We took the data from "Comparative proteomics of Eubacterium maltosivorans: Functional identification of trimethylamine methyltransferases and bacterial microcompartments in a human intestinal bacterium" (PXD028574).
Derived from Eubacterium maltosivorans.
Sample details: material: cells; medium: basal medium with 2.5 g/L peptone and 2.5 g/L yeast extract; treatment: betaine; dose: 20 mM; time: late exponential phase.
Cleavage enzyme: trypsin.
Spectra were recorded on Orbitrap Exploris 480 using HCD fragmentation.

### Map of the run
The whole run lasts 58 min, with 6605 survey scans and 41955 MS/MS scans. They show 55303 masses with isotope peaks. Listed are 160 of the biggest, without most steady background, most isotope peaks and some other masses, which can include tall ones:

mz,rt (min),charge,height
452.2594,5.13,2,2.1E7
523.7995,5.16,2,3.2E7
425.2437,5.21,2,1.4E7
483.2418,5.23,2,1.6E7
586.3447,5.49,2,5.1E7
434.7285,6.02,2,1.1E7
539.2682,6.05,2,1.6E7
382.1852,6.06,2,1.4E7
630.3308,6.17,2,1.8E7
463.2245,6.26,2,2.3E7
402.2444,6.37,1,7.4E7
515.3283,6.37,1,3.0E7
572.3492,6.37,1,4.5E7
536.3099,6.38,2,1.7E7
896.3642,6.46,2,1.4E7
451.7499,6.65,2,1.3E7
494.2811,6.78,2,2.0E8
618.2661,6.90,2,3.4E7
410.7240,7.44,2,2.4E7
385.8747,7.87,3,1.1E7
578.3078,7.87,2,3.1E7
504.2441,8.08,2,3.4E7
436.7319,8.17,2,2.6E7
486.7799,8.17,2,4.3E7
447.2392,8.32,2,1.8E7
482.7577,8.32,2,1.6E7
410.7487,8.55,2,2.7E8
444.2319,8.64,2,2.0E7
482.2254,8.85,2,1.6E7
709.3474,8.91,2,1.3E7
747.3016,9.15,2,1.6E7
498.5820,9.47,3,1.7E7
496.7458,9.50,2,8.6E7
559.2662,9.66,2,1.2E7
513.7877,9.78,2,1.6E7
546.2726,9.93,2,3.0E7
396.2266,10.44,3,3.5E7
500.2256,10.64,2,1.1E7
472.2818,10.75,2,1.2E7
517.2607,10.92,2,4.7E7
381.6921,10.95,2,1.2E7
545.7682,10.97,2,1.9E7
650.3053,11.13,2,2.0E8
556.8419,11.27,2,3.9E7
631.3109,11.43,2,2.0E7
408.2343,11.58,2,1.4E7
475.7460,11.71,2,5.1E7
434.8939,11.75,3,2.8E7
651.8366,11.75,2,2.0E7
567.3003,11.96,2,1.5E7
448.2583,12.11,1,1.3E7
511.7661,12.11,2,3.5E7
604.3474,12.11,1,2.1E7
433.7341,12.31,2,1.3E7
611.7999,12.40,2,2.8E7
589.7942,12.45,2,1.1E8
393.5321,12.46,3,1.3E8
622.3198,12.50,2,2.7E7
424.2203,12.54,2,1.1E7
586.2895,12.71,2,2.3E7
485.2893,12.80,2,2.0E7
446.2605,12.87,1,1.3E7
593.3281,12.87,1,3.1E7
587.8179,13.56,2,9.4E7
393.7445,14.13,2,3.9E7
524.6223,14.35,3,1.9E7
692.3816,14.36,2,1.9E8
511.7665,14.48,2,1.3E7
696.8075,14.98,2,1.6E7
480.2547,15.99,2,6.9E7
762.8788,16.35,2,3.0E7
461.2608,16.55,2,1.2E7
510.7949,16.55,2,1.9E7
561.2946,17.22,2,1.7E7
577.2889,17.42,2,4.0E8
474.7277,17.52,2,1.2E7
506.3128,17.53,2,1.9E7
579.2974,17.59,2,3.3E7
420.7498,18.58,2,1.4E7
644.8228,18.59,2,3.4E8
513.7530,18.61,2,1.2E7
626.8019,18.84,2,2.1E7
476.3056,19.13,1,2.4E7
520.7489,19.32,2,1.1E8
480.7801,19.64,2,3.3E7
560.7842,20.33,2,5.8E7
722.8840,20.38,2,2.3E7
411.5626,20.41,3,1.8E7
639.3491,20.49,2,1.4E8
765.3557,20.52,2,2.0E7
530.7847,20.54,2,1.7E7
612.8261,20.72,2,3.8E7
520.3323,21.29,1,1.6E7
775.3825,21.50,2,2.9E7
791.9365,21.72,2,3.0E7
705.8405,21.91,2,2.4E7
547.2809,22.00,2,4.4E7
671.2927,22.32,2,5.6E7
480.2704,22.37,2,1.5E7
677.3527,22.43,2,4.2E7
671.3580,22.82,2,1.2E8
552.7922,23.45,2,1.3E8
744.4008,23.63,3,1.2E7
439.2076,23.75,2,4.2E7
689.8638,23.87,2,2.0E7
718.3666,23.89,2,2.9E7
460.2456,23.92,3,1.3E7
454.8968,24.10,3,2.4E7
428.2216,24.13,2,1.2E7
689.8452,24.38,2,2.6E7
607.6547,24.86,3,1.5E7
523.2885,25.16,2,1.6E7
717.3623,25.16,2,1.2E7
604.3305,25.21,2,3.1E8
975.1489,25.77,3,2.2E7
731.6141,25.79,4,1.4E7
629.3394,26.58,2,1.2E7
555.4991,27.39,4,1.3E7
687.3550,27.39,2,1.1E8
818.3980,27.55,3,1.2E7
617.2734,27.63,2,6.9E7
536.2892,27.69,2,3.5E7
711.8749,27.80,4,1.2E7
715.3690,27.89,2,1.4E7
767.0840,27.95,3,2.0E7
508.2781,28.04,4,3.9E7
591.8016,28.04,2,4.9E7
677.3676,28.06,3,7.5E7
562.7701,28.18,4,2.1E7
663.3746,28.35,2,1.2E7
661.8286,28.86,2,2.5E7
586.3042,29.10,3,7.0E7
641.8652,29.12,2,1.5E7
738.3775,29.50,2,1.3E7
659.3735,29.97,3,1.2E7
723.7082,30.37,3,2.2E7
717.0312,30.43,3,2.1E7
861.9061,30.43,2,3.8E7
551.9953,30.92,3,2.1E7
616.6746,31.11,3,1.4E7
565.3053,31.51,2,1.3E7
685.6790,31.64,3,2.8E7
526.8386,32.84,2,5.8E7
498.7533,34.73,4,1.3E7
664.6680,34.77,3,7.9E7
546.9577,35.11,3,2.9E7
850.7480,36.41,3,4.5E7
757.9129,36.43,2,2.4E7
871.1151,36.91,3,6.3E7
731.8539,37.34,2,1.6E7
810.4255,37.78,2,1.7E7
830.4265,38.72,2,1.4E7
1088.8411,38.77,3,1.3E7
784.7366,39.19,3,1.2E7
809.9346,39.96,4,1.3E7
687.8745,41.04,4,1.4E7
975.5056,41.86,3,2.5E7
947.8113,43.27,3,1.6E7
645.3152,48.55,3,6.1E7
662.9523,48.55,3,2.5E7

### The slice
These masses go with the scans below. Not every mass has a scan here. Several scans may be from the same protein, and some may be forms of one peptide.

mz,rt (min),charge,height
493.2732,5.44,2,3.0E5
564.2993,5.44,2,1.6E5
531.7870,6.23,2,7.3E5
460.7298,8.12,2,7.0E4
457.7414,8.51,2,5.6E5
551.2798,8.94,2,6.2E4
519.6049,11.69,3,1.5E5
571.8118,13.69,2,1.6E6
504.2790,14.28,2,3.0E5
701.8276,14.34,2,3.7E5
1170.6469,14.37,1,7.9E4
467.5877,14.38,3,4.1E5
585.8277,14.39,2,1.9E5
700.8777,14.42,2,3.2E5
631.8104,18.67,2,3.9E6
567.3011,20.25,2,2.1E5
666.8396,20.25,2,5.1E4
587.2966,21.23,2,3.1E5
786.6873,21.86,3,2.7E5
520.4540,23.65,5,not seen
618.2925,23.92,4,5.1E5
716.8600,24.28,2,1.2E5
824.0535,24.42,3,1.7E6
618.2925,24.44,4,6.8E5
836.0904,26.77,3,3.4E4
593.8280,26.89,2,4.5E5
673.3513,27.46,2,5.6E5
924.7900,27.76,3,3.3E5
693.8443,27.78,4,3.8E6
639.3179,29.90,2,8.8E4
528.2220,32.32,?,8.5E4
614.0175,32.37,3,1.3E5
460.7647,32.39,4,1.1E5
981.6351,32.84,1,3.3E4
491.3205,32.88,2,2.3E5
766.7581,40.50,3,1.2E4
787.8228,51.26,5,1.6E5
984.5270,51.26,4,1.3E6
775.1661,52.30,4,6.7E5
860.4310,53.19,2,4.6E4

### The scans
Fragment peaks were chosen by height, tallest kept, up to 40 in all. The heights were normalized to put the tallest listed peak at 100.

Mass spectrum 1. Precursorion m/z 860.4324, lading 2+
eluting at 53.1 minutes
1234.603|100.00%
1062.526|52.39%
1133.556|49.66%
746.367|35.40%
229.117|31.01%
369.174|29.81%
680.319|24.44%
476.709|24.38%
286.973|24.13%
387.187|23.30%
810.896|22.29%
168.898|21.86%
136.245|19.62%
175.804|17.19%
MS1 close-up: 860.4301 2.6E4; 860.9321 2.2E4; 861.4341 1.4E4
Peak identities:
- 1234.603: y11
- 1062.526: y9
- 1133.556: y10
- 746.367: y14++
- 229.117: b2
- 369.174: b4-H2O
- 387.187: b4
- 810.896: y15++
Shortlist:
* VEGTVTADQVNEAMKK: 90%

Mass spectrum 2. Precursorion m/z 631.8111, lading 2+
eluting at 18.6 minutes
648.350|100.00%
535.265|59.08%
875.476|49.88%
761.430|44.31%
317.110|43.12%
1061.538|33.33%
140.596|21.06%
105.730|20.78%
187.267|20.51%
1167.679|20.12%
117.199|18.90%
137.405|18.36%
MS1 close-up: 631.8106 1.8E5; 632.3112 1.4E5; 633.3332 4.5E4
Peak identities:
- 648.350: y6
- 535.265: y5
- 875.476: y8
- 761.430: y7
- 317.110: b3
- 1061.538: y10
Shortlist:
* SNDANIITMGAR: 99%

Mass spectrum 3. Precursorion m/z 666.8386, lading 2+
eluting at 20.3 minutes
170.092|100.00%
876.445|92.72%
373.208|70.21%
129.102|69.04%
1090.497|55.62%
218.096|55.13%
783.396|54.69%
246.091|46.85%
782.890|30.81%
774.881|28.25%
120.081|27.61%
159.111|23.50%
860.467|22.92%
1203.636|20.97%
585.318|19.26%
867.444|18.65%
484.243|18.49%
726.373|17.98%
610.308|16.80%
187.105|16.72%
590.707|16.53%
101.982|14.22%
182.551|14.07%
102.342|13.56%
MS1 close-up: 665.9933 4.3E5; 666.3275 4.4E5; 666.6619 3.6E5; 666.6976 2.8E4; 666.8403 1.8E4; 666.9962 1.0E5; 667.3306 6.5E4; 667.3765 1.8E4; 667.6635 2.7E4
Peak identities: none
Shortlist: not identified

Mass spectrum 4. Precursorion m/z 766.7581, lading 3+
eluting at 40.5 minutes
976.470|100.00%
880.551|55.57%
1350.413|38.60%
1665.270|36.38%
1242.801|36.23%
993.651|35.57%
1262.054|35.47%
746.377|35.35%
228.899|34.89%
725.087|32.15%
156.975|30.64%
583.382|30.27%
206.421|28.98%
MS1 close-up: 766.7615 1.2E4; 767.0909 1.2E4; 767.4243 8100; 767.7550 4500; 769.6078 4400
Peak identities:
- 976.470: y8
- 880.551: b8
- 746.377: y6
- 583.382: b5
Shortlist:
* LLKLDPSIIDTLTENNLTER: 90%

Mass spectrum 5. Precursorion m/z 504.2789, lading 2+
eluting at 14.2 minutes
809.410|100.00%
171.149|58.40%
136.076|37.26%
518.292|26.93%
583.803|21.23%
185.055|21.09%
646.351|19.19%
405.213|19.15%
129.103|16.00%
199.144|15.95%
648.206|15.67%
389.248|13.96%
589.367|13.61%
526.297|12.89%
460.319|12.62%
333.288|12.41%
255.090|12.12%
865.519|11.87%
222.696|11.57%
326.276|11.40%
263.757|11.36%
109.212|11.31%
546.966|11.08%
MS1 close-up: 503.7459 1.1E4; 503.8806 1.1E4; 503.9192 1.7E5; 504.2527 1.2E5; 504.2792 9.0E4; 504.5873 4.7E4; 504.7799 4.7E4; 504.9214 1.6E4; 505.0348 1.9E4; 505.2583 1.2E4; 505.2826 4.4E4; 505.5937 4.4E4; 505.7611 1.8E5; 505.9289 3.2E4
Peak identities:
- 809.410: y6
- 171.149: a2
- 136.076: Imm-Y
- 518.292: y4
- 646.351: y5
- 405.213: y6++
- 199.144: b2
- 389.248: y3
Shortlist:
* VVYQELTR: 99%

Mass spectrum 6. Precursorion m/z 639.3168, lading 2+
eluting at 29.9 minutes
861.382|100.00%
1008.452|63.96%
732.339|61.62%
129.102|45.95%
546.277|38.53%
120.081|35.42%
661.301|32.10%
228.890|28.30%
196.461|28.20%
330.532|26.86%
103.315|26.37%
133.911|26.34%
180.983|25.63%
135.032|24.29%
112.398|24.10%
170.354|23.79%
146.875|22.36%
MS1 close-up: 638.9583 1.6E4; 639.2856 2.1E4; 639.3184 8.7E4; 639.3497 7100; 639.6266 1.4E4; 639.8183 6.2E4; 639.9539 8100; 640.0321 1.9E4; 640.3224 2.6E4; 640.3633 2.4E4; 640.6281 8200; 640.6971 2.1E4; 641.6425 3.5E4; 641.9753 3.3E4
Peak identities:
- 861.382: y8
- 1008.452: y9
- 732.339: y7
- 129.102: a2
- 546.277: y5
- 120.081: Imm-F
- 661.301: y6
Shortlist:
* VGLFEADGGAWR: 90%

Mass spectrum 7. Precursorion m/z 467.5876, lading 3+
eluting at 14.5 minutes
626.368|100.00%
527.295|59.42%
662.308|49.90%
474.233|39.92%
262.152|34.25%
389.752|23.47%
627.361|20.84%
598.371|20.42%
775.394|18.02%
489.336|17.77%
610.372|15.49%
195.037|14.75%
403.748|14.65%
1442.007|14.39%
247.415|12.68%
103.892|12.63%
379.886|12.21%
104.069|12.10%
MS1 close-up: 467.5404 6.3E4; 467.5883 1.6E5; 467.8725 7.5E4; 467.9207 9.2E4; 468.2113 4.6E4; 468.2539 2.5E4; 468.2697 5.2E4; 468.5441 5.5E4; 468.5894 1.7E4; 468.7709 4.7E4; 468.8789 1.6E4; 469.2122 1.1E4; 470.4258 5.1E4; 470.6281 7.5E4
Peak identities:
- 626.368: b6
- 527.295: b5
- 662.308: y6
- 474.233: y4
- 262.152: y2
- 598.371: a6
- 775.394: y7
Shortlist:
* RGEALVISTPDSR: 90%

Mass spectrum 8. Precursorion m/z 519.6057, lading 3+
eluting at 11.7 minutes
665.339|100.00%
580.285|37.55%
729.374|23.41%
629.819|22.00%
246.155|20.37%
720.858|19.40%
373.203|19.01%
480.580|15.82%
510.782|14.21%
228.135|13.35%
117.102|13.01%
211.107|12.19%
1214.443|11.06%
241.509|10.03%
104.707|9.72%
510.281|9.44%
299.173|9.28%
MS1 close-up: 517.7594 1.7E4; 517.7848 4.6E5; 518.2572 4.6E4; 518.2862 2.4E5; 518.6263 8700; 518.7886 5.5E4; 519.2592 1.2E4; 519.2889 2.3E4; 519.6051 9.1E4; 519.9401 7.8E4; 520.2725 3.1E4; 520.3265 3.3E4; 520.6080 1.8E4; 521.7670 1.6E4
Peak identities:
- 665.339: y12++
- 580.285: y10++
- 729.374: y13++
- 629.819: y11++
- 246.155: y2
- 720.858: y13-NH3++
- 373.203: y6++
- 228.135: b2
- 211.107: b2-NH3
- 299.173: b3
Shortlist:
* VQAVAVEDDRVEAR: 90%

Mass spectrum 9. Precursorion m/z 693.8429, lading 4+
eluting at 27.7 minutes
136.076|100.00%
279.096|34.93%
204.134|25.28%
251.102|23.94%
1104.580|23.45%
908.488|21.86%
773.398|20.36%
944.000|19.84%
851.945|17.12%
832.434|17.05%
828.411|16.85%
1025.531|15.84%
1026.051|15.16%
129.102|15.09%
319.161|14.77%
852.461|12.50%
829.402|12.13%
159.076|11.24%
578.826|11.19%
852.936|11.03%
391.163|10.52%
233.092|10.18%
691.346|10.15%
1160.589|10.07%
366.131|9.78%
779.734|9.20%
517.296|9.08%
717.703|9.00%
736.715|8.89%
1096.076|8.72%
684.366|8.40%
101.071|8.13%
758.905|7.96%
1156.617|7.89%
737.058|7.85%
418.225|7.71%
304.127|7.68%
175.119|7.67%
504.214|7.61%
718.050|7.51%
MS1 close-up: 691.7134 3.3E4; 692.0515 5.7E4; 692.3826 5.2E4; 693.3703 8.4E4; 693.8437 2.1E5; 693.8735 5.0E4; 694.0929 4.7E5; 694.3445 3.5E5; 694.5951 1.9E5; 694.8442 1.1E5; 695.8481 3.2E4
Peak identities:
- 136.076: Imm-Y
- 279.096: b2
- 204.134: y2
- 251.102: a2
- 1104.580: y21++
- 908.488: y17++
- 944.000: y18++
- 851.945: y16++
- 832.434: y8
- 1025.531: y19++
- 129.102: y1-H2O
- 319.161: y3
- 159.076: int. SA
- 366.131: b3
- 517.296: y5
- 717.703: y20+++
- 736.715: y21+++
- 1096.076: y21-NH3++
- 101.071: Imm-Q
- 758.905: y14++
- 418.225: y4
Shortlist:
* YDSAQGTYALADKVEAKEDSIVVDGK: 99%

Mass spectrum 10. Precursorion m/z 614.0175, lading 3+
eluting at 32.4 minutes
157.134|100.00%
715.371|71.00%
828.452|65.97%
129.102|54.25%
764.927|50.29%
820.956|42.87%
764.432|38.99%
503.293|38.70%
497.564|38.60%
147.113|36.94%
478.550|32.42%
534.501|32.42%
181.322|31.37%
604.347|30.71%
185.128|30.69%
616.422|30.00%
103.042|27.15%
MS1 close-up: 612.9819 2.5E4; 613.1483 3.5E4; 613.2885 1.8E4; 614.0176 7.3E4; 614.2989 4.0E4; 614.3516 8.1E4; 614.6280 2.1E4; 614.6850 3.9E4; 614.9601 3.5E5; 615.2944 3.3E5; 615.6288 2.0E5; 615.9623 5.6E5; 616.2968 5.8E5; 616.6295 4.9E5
Peak identities:
- 157.134: a2
- 715.371: y6
- 828.452: y7
- 764.927: y13++ iso1
- 764.432: y13++
- 503.293: y4
- 185.128: b2
Shortlist:
* AIQMLDLVKIPDAEKR: 90%

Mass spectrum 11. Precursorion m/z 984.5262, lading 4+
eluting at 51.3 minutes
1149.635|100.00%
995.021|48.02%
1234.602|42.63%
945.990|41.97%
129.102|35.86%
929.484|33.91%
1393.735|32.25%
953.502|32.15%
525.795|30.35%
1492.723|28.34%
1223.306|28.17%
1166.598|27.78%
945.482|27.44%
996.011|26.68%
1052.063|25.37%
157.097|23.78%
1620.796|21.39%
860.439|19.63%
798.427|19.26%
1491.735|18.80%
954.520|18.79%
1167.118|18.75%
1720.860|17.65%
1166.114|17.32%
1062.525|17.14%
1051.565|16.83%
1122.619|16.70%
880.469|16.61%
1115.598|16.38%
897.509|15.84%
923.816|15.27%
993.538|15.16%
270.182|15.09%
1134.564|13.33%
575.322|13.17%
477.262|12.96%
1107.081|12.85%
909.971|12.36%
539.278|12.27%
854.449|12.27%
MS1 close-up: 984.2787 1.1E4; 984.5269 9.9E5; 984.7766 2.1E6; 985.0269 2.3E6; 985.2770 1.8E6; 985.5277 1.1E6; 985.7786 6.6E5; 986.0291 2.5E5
Peak identities:
- 1149.635: b12
- 995.021: y19++
- 1234.602: y11
- 945.990: y18++ iso1
- 129.102: a2
- 929.484: y27+++
- 1393.735: y27++
- 953.502: b10
- 525.795: b11++
- 945.482: y18++
- 1052.063: y20++ iso1
- 157.097: b2
- 1620.796: y15
- 860.439: y16++
- 1491.735: y14
- 1166.114: y22++
- 1062.525: y9
- 1051.565: y20++
- 1122.619: y32+++
- 1115.598: y21++
- 270.182: b3
- 575.322: b12++
- 477.262: b10++
- 1107.081: y21-NH3++
- 909.971: y17++
- 854.449: b9
Shortlist:
* GVLDGGAQRVPVPTGSLTQLVAVVEGTVTADQVNEAMKK: 90%

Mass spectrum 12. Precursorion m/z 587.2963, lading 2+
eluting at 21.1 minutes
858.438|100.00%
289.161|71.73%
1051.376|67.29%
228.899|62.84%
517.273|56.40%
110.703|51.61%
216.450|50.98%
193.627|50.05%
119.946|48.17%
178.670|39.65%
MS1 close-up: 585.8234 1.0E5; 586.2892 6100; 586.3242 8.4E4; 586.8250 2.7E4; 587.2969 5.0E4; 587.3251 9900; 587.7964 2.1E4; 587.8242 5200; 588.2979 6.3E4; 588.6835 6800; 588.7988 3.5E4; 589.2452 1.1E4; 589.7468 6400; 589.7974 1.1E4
Peak identities:
- 858.438: y7
- 289.161: y2
- 517.273: y4
Shortlist:
* DSINNIIDNR: 90%

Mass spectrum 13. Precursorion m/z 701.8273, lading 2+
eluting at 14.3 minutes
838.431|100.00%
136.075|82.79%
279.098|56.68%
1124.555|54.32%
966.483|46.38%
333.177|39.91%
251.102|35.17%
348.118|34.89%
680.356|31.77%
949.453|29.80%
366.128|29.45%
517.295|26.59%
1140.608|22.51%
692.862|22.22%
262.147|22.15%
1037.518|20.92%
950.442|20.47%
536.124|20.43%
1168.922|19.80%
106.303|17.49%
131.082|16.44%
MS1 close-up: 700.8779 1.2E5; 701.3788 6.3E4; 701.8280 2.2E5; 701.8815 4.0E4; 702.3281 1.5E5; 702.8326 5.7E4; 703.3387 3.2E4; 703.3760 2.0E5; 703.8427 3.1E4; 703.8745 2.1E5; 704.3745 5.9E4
Peak identities:
- 838.431: y8
- 136.075: Imm-Y
- 279.098: b2
- 1124.555: y11
- 966.483: y9
- 333.177: y3
- 251.102: a2
- 348.118: b3-H2O
- 680.356: y6
- 949.453: y9-NH3
- 366.128: b3
- 517.295: y5
- 1037.518: y10
Shortlist:
* YDSAQGTYALADK: 99%

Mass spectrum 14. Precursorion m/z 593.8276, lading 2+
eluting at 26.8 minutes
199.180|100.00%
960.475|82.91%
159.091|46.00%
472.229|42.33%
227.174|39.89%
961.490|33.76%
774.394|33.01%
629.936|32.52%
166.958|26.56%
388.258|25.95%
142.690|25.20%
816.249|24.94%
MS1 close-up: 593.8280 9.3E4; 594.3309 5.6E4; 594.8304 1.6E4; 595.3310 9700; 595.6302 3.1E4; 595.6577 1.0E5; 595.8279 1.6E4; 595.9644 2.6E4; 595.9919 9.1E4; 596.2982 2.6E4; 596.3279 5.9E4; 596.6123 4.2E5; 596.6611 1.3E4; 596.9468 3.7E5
Peak identities:
- 199.180: a2
- 960.475: y7
- 159.091: Imm-W
- 472.229: y7-NH3++
- 227.174: b2
- 774.394: y6
- 388.258: y3
Shortlist:
* LLWEEQLQK: 90%

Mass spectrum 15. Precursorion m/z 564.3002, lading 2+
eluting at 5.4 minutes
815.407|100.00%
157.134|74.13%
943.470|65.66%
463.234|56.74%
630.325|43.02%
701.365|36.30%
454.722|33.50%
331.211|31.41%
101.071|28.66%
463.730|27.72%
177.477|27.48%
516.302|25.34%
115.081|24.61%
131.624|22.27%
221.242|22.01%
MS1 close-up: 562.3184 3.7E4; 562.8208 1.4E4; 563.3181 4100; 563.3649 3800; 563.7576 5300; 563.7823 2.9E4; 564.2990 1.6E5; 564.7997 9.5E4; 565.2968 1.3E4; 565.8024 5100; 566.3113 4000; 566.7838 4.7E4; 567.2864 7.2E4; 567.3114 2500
Peak identities:
- 815.407: y8
- 157.134: a2
- 943.470: y9
- 630.325: y6
- 701.365: y7
- 331.211: y3
- 101.071: Imm-Q
- 463.730: y9-NH3++
Shortlist:
* AIQNANNAGVR: 99%

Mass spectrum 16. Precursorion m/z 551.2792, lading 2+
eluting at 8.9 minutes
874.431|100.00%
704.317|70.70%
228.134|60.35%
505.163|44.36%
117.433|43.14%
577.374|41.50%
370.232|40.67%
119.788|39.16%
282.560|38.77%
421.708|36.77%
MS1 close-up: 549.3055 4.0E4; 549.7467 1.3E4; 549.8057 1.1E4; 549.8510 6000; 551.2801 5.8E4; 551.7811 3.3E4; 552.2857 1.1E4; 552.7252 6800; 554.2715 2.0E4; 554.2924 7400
Peak identities:
- 874.431: y8
- 704.317: y6
- 228.134: b2
Shortlist:
* VQAVAVEDDR: 60%
* none of these: 40%

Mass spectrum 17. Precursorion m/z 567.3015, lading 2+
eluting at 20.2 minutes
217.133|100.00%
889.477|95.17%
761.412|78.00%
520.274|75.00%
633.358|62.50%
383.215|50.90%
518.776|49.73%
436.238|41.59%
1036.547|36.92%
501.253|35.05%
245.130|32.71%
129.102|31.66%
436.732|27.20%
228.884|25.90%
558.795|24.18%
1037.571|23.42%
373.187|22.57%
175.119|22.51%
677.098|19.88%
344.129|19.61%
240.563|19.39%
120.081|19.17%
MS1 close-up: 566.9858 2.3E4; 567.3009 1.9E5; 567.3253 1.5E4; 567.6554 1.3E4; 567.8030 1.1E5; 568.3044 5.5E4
Peak identities: none
Shortlist: unknown

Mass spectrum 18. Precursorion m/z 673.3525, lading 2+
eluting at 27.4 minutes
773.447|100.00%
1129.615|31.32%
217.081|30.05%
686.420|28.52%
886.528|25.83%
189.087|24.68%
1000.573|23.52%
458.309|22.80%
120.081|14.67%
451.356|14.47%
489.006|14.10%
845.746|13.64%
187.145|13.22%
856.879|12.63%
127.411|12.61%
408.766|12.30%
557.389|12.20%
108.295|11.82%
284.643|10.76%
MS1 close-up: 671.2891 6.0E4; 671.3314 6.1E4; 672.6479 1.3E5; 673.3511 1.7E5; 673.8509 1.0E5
Peak identities:
- 773.447: y7
- 1129.615: y10
- 217.081: b2
- 686.420: y6
- 886.528: y8
- 189.087: a2
- 1000.573: y9
- 458.309: y4
Shortlist:
* SEENLSEVLAVR: 99%

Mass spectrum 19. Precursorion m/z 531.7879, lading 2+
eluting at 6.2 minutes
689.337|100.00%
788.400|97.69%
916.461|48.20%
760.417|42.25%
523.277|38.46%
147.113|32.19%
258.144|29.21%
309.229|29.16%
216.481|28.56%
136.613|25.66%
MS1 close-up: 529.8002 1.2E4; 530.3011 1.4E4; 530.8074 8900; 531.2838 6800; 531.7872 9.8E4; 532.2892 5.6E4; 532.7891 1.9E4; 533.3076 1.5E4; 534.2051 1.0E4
Peak identities:
- 689.337: b6
- 788.400: b7
- 916.461: b8
- 523.277: precursor-NH3++
- 147.113: y1
- 258.144: y2-NH3
Shortlist:
* GRFEAQVQK: 90%

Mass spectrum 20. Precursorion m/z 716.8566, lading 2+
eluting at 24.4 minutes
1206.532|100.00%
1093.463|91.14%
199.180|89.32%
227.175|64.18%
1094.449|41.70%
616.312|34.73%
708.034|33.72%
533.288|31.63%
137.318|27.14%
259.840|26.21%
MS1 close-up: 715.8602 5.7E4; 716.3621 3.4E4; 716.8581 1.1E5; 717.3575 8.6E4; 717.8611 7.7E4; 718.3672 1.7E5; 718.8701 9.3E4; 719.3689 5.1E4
Peak identities:
- 1206.532: y11
- 1093.463: y10
- 199.180: a2
- 227.175: b2
Shortlist:
* LIIGGDEESGTWR: 60%
* none of these: 40%

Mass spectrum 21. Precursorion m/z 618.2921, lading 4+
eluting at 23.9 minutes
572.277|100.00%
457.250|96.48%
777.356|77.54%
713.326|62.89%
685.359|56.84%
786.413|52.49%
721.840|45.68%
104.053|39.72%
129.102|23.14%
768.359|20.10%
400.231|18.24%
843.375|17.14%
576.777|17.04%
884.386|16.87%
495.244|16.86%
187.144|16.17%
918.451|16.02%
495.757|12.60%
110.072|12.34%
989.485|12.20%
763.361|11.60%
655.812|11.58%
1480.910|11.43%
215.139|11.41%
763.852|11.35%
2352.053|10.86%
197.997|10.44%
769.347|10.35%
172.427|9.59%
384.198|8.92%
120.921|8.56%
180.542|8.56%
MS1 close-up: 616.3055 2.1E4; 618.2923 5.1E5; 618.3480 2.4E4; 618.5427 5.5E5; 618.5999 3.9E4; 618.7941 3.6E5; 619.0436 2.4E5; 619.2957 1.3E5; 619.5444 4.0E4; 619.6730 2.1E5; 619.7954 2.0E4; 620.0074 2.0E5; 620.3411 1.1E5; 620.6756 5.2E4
Peak identities:
- 572.277: y5
- 457.250: y4
- 777.356: b14++
- 713.326: b13++
- 685.359: y6
- 786.413: y7
- 104.053: Imm-M
- 400.231: y3
- 576.777: b10++
- 884.386: b16-H2O++
- 495.244: b9++
- 187.144: int. TL-CO
- 918.451: b8
- 110.072: Imm-H
- 989.485: b9
- 655.812: b12++
- 215.139: int. TL
Shortlist:
* KGYMTTVHAYTGDQMTLDGPQR: 99%

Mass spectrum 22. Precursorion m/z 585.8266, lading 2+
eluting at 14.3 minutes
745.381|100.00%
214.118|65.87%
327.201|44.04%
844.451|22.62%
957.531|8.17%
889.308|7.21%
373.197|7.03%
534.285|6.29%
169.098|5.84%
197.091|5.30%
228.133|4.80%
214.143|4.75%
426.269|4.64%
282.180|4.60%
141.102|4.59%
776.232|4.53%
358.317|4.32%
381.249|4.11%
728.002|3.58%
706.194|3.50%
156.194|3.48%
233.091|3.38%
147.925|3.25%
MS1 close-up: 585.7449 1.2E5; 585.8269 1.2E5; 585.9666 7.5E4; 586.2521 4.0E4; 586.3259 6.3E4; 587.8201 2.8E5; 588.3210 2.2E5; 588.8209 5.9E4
Peak identities:
- 745.381: y8
- 214.118: b2
- 327.201: b3
- 844.451: y9
- 957.531: y10
- 373.197: y8++
- 534.285: y6
- 197.091: b2-NH3
- 228.133: int. NI
- 426.269: b4
Shortlist:
* VNIVPNSTGAAK: 90%

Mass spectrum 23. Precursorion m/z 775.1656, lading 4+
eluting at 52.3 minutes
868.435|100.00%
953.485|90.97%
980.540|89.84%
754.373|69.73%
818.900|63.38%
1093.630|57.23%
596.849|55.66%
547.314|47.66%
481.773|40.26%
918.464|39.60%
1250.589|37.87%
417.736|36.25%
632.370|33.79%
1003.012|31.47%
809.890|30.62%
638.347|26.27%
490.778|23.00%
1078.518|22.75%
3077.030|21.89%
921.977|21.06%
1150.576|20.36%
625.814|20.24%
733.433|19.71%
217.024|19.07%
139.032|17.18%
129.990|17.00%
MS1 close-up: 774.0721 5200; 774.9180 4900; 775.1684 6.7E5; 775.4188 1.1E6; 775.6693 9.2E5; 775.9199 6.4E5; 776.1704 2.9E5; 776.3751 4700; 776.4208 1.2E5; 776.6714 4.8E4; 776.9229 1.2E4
Peak identities:
- 868.435: y16++
- 953.485: y18++
- 980.540: b10
- 754.373: y14++
- 818.900: y15++
- 1093.630: b11
- 1250.589: y11
- 1003.012: y19++
- 809.890: y15-H2O++
- 638.347: b7
- 1078.518: y9
- 625.814: y11++
- 733.433: b8-H2O
Shortlist:
* VPVPTGSLTQLVAVVEGTVTADQVNEAM(+15.99)KK: 80%
* PVVPTGSLTQLVAVVEGTVTADQVNEAM(+15.99)KK: 10%
The peaks leave doubt about the order of one residue pair.

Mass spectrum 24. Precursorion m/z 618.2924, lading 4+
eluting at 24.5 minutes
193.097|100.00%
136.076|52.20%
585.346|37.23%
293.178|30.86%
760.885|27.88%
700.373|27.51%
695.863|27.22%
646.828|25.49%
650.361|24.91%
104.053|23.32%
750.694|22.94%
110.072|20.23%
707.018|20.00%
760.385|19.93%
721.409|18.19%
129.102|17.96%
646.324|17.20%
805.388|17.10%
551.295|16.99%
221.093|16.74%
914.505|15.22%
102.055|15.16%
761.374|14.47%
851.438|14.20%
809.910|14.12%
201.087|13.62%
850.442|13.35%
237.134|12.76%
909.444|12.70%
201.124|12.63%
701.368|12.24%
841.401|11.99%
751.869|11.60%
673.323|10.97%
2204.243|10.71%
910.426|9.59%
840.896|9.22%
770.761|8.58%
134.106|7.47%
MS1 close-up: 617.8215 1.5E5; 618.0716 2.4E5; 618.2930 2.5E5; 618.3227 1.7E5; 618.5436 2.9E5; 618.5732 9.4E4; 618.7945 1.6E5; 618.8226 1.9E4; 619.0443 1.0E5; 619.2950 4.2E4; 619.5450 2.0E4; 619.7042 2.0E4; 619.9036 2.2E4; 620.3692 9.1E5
Peak identities:
- 193.097: a2
- 136.076: Imm-Y
- 585.346: y5
- 293.178: y5++
- 700.373: y6
- 104.053: Imm-M
- 750.694: y20+++
- 110.072: Imm-H
- 707.018: y19+++
- 129.102: y1-H2O
- 805.388: y14++
- 221.093: b2
- 914.505: y8
- 237.134: int. VH
- 909.444: y16++
- 201.124: int. TV
- 841.401: y15++ iso1
- 673.323: y12++
- 840.896: y15++
Shortlist:
* GYMTTVHAYTGDQMTLDGPQRK: 90%

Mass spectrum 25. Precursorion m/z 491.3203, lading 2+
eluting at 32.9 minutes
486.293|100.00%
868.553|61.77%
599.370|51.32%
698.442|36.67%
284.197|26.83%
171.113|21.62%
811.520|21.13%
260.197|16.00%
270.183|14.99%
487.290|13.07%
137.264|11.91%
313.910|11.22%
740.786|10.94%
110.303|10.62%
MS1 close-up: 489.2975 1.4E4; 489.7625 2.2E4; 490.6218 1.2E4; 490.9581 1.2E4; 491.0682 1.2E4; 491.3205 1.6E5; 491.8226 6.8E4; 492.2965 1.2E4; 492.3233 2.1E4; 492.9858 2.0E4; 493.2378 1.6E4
Peak identities:
- 486.293: y4
- 868.553: y8
- 599.370: y5
- 698.442: y6
- 284.197: b3
- 171.113: b2
- 811.520: y7
- 260.197: y2
- 270.183: int. GLV
Shortlist:
* IGLVIPELK: 99%

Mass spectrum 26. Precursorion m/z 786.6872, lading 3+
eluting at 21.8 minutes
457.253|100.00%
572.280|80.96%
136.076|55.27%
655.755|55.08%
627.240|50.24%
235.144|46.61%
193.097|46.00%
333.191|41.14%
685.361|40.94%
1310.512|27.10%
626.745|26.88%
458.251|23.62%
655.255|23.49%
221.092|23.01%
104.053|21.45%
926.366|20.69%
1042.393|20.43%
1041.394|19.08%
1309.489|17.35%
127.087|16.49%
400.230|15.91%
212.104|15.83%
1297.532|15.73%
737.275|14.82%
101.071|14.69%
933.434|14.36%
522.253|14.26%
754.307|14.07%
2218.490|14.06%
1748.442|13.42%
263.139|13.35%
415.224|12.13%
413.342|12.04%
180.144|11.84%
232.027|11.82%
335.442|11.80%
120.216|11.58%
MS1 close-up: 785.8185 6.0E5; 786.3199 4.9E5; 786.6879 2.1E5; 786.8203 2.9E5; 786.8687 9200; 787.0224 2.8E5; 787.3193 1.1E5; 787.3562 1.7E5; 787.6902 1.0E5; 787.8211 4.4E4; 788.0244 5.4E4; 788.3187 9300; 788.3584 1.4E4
Against scan 21, this peptide measures about 112.10 Da lighter. The peaks in common include scan 21's y3, y4, y5 and y6.
Peak identities:
- 457.253: y4
- 572.280: y5
- 136.076: Imm-Y
- 193.097: a2
- 685.361: y6
- 221.092: b2
- 104.053: Imm-M
- 400.230: y3
- 1297.532: b12
- 101.071: Imm-Q
- 933.434: y8
- 522.253: y9-H2O++
Shortlist:
* GYMTTVHAYTGDQM(+15.99)TLDGPQR: 90%

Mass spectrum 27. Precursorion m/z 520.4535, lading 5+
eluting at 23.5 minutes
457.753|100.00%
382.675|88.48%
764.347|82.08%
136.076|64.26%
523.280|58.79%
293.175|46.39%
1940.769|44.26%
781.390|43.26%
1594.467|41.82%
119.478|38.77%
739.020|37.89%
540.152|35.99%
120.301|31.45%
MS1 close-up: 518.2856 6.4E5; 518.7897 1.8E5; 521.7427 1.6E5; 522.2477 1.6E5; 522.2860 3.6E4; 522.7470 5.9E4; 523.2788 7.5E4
Peak identities:
- 457.753: y8++
- 136.076: Imm-Y
- 523.280: y9++
- 293.175: y5++
- 781.390: b7
Shortlist:
* KGYMTTVHAYTGDQMTLDGPQRK: 60%
* none of these: 40%

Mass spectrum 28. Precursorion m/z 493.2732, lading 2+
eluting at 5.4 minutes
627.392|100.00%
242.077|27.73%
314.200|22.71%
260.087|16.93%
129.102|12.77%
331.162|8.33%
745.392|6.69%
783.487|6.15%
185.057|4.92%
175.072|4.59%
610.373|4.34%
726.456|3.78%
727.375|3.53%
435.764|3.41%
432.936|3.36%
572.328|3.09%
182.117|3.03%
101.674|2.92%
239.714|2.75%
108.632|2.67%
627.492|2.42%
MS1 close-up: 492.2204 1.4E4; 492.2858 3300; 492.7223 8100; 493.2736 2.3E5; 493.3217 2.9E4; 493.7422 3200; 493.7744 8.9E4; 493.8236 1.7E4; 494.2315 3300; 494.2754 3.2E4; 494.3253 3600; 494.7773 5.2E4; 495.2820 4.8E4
Peak identities:
- 627.392: y5
- 242.077: b3-H2O
- 314.200: y5++
- 260.087: b3
- 783.487: y7
- 185.057: b2-H2O
- 175.072: a2
- 610.373: y5-NH3
- 726.456: y6
- 435.764: y8++
Shortlist:
* DSGVPINKR: 99%

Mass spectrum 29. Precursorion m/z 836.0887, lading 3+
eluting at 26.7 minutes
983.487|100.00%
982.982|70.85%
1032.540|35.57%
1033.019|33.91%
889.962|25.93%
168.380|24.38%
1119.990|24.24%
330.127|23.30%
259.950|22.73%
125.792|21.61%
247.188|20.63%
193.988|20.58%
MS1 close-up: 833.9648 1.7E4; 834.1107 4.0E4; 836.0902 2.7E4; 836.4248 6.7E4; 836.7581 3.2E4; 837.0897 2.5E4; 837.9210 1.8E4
Peak identities:
- 983.487: y17++ iso1
- 982.982: y17++
- 1032.540: y18++
- 889.962: y15++
- 330.127: b3
Shortlist:
* AEELVGEYTEIMPGRPTIAHHR: 60%
* none of these: 40%

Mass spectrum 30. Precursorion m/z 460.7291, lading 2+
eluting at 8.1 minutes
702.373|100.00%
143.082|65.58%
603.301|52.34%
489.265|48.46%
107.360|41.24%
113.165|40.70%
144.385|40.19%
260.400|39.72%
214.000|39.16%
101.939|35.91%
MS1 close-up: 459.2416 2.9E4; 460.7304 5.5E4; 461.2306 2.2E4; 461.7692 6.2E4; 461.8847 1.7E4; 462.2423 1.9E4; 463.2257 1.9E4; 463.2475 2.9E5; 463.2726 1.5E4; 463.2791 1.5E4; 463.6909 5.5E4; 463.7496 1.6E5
Peak identities:
- 702.373: y6
- 603.301: y5
- 489.265: y4
Shortlist:
* SMVNNDIK: 90%

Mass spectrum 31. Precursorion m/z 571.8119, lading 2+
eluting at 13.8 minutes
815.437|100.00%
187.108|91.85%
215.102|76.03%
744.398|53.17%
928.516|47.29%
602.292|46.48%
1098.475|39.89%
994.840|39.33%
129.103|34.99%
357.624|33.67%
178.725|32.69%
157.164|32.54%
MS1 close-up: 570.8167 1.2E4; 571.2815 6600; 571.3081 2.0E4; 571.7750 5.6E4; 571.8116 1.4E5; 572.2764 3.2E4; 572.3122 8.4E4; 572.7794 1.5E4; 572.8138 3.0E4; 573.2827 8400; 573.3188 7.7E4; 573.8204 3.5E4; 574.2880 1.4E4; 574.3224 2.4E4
Peak identities:
- 815.437: y8
- 187.108: a2
- 215.102: b2
- 744.398: y7
- 928.516: y9
- 129.103: y1-H2O
Shortlist:
* DVLANQANLGK: 90%

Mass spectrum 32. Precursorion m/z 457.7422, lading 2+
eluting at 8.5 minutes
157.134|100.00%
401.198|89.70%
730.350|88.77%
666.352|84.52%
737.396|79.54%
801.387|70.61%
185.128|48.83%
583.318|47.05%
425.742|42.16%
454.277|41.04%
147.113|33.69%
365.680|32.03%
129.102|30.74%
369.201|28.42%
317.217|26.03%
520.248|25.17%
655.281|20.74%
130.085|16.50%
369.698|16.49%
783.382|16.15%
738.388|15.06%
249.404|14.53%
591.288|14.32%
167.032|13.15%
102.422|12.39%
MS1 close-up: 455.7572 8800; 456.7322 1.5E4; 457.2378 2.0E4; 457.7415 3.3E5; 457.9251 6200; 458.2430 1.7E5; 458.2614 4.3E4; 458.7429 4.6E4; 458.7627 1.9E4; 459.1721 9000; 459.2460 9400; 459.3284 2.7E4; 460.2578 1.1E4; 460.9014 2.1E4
Peak identities:
- 157.134: a2
- 401.198: y7++
- 730.350: y6
- 666.352: y6-CH4SO
- 737.396: y7-CH4SO
- 801.387: y7
- 185.128: b2
- 583.318: y5
- 425.742: precursor-CH4SO++
- 454.277: y4
- 147.113: y1
- 365.680: y6++
- 129.102: y1-H2O
- 369.201: y7-CH4SO++
- 317.217: y3
- 655.281: b6
- 130.085: y1-NH3
- 783.382: y7-H2O
- 591.288: b6-CH4SO
Shortlist:
* LAM(+15.99)EHGLK: 99%

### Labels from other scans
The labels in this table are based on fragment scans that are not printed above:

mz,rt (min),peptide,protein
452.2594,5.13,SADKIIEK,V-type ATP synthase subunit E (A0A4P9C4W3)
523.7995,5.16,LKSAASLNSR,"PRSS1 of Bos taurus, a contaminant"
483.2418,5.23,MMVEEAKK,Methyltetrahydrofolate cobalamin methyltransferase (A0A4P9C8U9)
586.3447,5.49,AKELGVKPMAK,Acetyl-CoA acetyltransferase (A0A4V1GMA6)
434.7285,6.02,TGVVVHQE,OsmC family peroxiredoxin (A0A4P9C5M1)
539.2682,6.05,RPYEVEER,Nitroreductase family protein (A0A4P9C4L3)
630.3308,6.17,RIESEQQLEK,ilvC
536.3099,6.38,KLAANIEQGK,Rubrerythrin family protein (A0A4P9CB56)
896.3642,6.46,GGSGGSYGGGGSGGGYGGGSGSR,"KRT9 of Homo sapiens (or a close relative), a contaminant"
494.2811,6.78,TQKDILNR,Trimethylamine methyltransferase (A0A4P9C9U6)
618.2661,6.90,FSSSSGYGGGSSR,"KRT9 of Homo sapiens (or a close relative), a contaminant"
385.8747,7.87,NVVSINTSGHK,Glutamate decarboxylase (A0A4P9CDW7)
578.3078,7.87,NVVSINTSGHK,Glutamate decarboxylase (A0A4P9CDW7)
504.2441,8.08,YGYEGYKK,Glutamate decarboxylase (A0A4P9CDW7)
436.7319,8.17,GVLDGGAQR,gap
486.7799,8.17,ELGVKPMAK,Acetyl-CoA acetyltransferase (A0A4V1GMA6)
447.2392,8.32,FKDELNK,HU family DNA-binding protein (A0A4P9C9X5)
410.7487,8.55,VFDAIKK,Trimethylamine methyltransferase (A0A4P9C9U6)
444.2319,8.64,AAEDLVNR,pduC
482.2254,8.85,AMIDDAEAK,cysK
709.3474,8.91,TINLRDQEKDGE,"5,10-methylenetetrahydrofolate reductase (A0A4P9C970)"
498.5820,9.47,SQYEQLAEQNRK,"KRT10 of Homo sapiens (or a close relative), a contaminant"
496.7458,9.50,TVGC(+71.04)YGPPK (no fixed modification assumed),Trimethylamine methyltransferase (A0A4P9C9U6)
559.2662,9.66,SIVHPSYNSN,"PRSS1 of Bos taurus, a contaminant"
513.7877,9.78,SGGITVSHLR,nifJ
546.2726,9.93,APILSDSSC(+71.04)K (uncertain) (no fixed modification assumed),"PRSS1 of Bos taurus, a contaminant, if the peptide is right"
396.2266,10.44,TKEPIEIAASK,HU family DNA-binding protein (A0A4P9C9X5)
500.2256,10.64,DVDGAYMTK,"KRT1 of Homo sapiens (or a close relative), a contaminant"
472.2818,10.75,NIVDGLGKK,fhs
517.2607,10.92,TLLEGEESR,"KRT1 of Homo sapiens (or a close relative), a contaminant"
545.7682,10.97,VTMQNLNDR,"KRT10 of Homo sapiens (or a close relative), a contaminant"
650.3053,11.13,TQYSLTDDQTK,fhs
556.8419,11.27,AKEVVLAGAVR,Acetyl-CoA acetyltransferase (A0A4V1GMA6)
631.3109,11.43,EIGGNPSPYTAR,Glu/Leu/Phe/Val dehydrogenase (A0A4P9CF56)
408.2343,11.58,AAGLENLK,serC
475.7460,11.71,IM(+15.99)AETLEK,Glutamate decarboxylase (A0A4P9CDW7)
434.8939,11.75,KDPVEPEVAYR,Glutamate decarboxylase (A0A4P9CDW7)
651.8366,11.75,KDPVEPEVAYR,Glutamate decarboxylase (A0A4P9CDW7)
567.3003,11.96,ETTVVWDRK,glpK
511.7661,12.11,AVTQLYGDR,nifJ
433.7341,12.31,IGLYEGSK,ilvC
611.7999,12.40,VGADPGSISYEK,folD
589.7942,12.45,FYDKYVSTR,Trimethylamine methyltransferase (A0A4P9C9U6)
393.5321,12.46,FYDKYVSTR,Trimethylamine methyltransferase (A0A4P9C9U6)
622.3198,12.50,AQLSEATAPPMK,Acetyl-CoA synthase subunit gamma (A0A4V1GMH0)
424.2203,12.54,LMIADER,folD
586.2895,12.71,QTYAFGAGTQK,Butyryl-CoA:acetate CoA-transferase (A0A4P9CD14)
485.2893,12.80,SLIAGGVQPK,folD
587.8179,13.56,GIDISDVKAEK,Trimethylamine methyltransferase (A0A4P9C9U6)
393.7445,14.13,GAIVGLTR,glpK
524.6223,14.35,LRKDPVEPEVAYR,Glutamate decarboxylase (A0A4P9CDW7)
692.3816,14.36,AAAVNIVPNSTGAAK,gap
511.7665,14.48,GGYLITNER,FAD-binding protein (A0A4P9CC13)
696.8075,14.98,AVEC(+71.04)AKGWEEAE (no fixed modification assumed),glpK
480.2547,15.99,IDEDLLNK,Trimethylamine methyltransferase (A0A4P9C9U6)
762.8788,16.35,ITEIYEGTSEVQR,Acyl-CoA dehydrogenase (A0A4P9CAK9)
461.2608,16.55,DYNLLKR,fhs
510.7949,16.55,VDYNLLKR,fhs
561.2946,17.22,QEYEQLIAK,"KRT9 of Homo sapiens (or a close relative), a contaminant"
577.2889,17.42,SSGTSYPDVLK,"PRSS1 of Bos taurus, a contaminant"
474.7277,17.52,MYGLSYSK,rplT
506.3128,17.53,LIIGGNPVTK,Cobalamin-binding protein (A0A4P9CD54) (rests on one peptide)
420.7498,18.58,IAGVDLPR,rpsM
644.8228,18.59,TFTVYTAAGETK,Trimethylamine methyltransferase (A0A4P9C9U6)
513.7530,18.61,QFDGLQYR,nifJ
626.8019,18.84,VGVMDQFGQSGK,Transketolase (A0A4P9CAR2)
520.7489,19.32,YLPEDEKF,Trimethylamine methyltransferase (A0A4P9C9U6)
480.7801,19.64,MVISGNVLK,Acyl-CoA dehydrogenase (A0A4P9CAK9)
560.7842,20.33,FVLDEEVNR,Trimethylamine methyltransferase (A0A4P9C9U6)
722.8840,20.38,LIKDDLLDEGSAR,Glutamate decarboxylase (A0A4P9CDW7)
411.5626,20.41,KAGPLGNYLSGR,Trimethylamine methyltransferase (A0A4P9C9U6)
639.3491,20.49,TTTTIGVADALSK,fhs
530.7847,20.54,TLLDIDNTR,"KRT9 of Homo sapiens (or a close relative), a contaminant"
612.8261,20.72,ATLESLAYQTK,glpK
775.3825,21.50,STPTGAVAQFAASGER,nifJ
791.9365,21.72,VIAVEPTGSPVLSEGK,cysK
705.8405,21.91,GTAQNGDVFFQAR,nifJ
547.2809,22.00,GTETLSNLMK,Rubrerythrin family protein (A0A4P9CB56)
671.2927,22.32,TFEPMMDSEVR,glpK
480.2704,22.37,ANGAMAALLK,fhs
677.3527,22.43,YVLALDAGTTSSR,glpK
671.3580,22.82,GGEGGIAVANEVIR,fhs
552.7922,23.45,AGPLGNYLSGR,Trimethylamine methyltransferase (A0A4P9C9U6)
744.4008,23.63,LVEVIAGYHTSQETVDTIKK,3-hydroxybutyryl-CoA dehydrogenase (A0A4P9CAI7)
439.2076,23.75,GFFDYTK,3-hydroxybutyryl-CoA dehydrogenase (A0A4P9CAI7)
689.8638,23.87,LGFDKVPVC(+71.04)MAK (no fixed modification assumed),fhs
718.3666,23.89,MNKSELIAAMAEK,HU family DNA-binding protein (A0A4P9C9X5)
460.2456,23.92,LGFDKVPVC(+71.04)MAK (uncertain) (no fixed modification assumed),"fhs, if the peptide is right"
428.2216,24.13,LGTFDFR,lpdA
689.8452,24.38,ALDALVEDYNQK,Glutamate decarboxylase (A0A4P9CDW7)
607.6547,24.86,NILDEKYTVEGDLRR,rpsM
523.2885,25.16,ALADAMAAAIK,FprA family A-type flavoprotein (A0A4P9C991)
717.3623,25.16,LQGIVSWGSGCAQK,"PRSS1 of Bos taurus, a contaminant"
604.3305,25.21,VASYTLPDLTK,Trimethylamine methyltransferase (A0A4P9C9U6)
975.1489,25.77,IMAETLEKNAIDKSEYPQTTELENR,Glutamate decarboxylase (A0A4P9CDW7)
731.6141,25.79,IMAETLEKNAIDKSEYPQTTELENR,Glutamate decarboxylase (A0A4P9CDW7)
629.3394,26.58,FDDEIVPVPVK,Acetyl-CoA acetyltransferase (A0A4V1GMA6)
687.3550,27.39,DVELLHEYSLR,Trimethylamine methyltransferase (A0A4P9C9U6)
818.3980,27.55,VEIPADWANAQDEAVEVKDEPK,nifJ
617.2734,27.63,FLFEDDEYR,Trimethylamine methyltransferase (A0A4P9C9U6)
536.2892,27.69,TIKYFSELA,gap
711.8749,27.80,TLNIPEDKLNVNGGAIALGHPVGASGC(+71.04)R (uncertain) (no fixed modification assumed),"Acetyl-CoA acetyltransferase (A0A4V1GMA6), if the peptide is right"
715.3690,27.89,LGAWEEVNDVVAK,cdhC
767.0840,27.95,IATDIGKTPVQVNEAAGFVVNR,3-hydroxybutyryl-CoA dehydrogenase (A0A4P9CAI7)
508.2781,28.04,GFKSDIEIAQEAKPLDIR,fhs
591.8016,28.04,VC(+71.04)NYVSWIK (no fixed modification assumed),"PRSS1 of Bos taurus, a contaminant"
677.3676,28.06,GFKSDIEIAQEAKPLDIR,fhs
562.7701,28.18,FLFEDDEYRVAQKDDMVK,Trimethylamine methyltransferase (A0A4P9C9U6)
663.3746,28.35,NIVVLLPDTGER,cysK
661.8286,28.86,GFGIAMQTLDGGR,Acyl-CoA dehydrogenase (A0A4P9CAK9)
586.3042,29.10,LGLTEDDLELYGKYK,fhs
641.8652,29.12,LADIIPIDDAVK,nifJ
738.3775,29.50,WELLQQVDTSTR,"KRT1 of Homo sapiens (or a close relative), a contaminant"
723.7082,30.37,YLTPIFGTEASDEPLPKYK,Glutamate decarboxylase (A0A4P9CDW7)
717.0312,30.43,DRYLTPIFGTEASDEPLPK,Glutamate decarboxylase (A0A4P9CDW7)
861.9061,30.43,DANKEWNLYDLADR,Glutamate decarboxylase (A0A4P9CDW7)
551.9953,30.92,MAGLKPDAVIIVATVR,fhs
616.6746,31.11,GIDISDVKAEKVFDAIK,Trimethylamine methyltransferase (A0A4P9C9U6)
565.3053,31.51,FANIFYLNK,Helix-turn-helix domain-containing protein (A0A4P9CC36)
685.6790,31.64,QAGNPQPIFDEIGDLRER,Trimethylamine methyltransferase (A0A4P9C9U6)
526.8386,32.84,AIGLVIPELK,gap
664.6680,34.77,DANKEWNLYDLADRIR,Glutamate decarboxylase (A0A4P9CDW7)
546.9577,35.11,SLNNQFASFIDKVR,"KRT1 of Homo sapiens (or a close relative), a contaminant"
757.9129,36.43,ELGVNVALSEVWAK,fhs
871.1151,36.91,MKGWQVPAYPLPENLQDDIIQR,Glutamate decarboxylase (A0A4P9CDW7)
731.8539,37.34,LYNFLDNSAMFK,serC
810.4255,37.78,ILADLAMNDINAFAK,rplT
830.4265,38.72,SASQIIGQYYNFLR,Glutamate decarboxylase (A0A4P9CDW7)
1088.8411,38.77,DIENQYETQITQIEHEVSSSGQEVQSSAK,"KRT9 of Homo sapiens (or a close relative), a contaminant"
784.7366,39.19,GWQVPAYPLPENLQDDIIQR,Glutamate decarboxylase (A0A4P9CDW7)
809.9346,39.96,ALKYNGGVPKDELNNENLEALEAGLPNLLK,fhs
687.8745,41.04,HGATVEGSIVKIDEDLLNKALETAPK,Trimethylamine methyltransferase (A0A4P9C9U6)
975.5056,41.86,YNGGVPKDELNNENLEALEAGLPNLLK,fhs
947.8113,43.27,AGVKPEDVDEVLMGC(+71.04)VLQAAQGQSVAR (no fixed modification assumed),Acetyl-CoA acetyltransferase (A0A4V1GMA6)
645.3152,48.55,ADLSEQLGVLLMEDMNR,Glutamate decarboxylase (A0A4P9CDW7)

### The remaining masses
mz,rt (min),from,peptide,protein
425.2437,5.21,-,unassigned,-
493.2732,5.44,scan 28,DSGVPINKR,Xaa-His dipeptidase (A0A4P9C6D1)
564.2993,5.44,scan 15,AIQNANNAGVR,MBL fold metallo-hydrolase (A0A4V1GMI0)
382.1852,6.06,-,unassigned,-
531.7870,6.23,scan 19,GRFEAQVQK,lysS
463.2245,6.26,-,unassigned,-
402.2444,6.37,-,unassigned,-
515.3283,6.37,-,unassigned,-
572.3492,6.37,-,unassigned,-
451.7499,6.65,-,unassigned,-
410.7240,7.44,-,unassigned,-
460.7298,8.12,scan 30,SMVNNDIK,galE
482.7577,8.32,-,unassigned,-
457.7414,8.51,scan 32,LAM(+15.99)EHGLK,rpsK
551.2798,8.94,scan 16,VQAVAVEDDR (uncertain),"NimC/NimA family protein (A0A2A5TGD0), if the peptide is right"
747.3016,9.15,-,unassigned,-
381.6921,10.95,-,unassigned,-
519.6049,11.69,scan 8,VQAVAVEDDRVEAR,NimC/NimA family protein (A0A2A5TGD0)
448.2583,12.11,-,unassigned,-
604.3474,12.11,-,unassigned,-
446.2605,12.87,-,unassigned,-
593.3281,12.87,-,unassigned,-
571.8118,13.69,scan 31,DVLANQANLGK,Ferritin-like domain-containing protein (A0A4P9C889)
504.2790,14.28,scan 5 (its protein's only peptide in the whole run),VVYQELTR,gpmI (rests on one peptide)
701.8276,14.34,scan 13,YDSAQGTYALADK,gap
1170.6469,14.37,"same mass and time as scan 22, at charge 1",VNIVPNSTGAAK,gap
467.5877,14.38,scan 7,RGEALVISTPDSR,ackA
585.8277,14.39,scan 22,VNIVPNSTGAAK,gap
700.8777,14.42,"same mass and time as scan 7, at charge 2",RGEALVISTPDSR,ackA
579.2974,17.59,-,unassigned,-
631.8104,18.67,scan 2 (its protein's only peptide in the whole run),SNDANIITMGAR,RpiB/LacA/LacB family sugar-phosphate isomerase (A0A4P9CAJ9) (rests on one peptide)
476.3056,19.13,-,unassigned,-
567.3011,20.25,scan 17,unassigned,-
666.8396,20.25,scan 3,unassigned,-
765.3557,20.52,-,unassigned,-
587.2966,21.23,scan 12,DSINNIIDNR,Rrf2 family transcriptional regulator (A0A4P9C7M1)
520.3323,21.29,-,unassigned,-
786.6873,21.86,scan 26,GYMTTVHAYTGDQM(+15.99)TLDGPQR,gap
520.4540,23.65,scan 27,KGYMTTVHAYTGDQMTLDGPQRK (uncertain),"gap, if the peptide is right"
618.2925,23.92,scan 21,KGYMTTVHAYTGDQMTLDGPQR,gap
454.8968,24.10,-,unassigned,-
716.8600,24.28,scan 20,LIIGGDEESGTWR (uncertain),"Xaa-His dipeptidase (A0A4P9C6D1), if the peptide is right"
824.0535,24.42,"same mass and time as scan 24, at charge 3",GYMTTVHAYTGDQMTLDGPQRK,gap
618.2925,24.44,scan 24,GYMTTVHAYTGDQMTLDGPQRK,gap
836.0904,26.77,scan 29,AEELVGEYTEIMPGRPTIAHHR (uncertain),"Ferritin-like domain-containing protein (A0A4P9C889), if the peptide is right"
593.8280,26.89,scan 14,LLWEEQLQK,Ferritin-like domain-containing protein (A0A4P9C889)
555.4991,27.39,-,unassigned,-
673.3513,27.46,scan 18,SEENLSEVLAVR,lysS
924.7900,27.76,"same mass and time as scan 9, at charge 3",YDSAQGTYALADKVEAKEDSIVVDGK,gap
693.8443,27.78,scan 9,YDSAQGTYALADKVEAKEDSIVVDGK,gap
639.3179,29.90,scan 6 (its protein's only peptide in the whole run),VGLFEADGGAWR,Uncharacterized protein (A0A4P9C6Z4) (rests on one peptide)
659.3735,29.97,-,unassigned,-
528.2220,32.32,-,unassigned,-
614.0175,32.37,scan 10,AIQMLDLVKIPDAEKR,ABC transporter ATP-binding protein (A0A4P9C720)
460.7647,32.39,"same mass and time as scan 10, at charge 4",AIQMLDLVKIPDAEKR,ABC transporter ATP-binding protein (A0A4P9C720)
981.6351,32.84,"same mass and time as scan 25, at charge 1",IGLVIPELK,gap
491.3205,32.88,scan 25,IGLVIPELK,gap
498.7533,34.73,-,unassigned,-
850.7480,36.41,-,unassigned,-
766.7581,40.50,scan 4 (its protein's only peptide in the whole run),LLKLDPSIIDTLTENNLTER,ParB/RepB/Spo0J family partition protein (A0A4P9C9Y7) (rests on one peptide)
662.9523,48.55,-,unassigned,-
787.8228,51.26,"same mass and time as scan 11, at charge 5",GVLDGGAQRVPVPTGSLTQLVAVVEGTVTADQVNEAMKK,gap
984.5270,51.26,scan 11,GVLDGGAQRVPVPTGSLTQLVAVVEGTVTADQVNEAMKK,gap
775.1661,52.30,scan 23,VPVPTGSLTQLVAVVEGTVTADQVNEAM(+15.99)KK (uncertain),"gap, if the peptide is right"
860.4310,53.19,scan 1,VEGTVTADQVNEAMKK,gap

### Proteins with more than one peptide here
- Scans 1, 9, 11, 13, 21, 22, 24, 25 and 26: 9 peptides of Glyceraldehyde-3-phosphate dehydrogenase (gap, A0A4P9CD46). These scans cover residues 47-72, 173-195, 206-217 and 219-266 of its 337 residues. Scans 23 and 27 may belong here too.
- Scans 14 and 31: 2 peptides of Ferritin-like domain-containing protein (CPZ25_010205, A0A4P9C889). These scans cover residues 280-288 and 331-341 of its 412 residues. Scan 29 may belong here too.
- Scans 18 and 19: 2 peptides of Lysine--tRNA ligase (lysS, A0A4P9C887). These scans cover residues 2-13 and 420-428 of its 488 residues.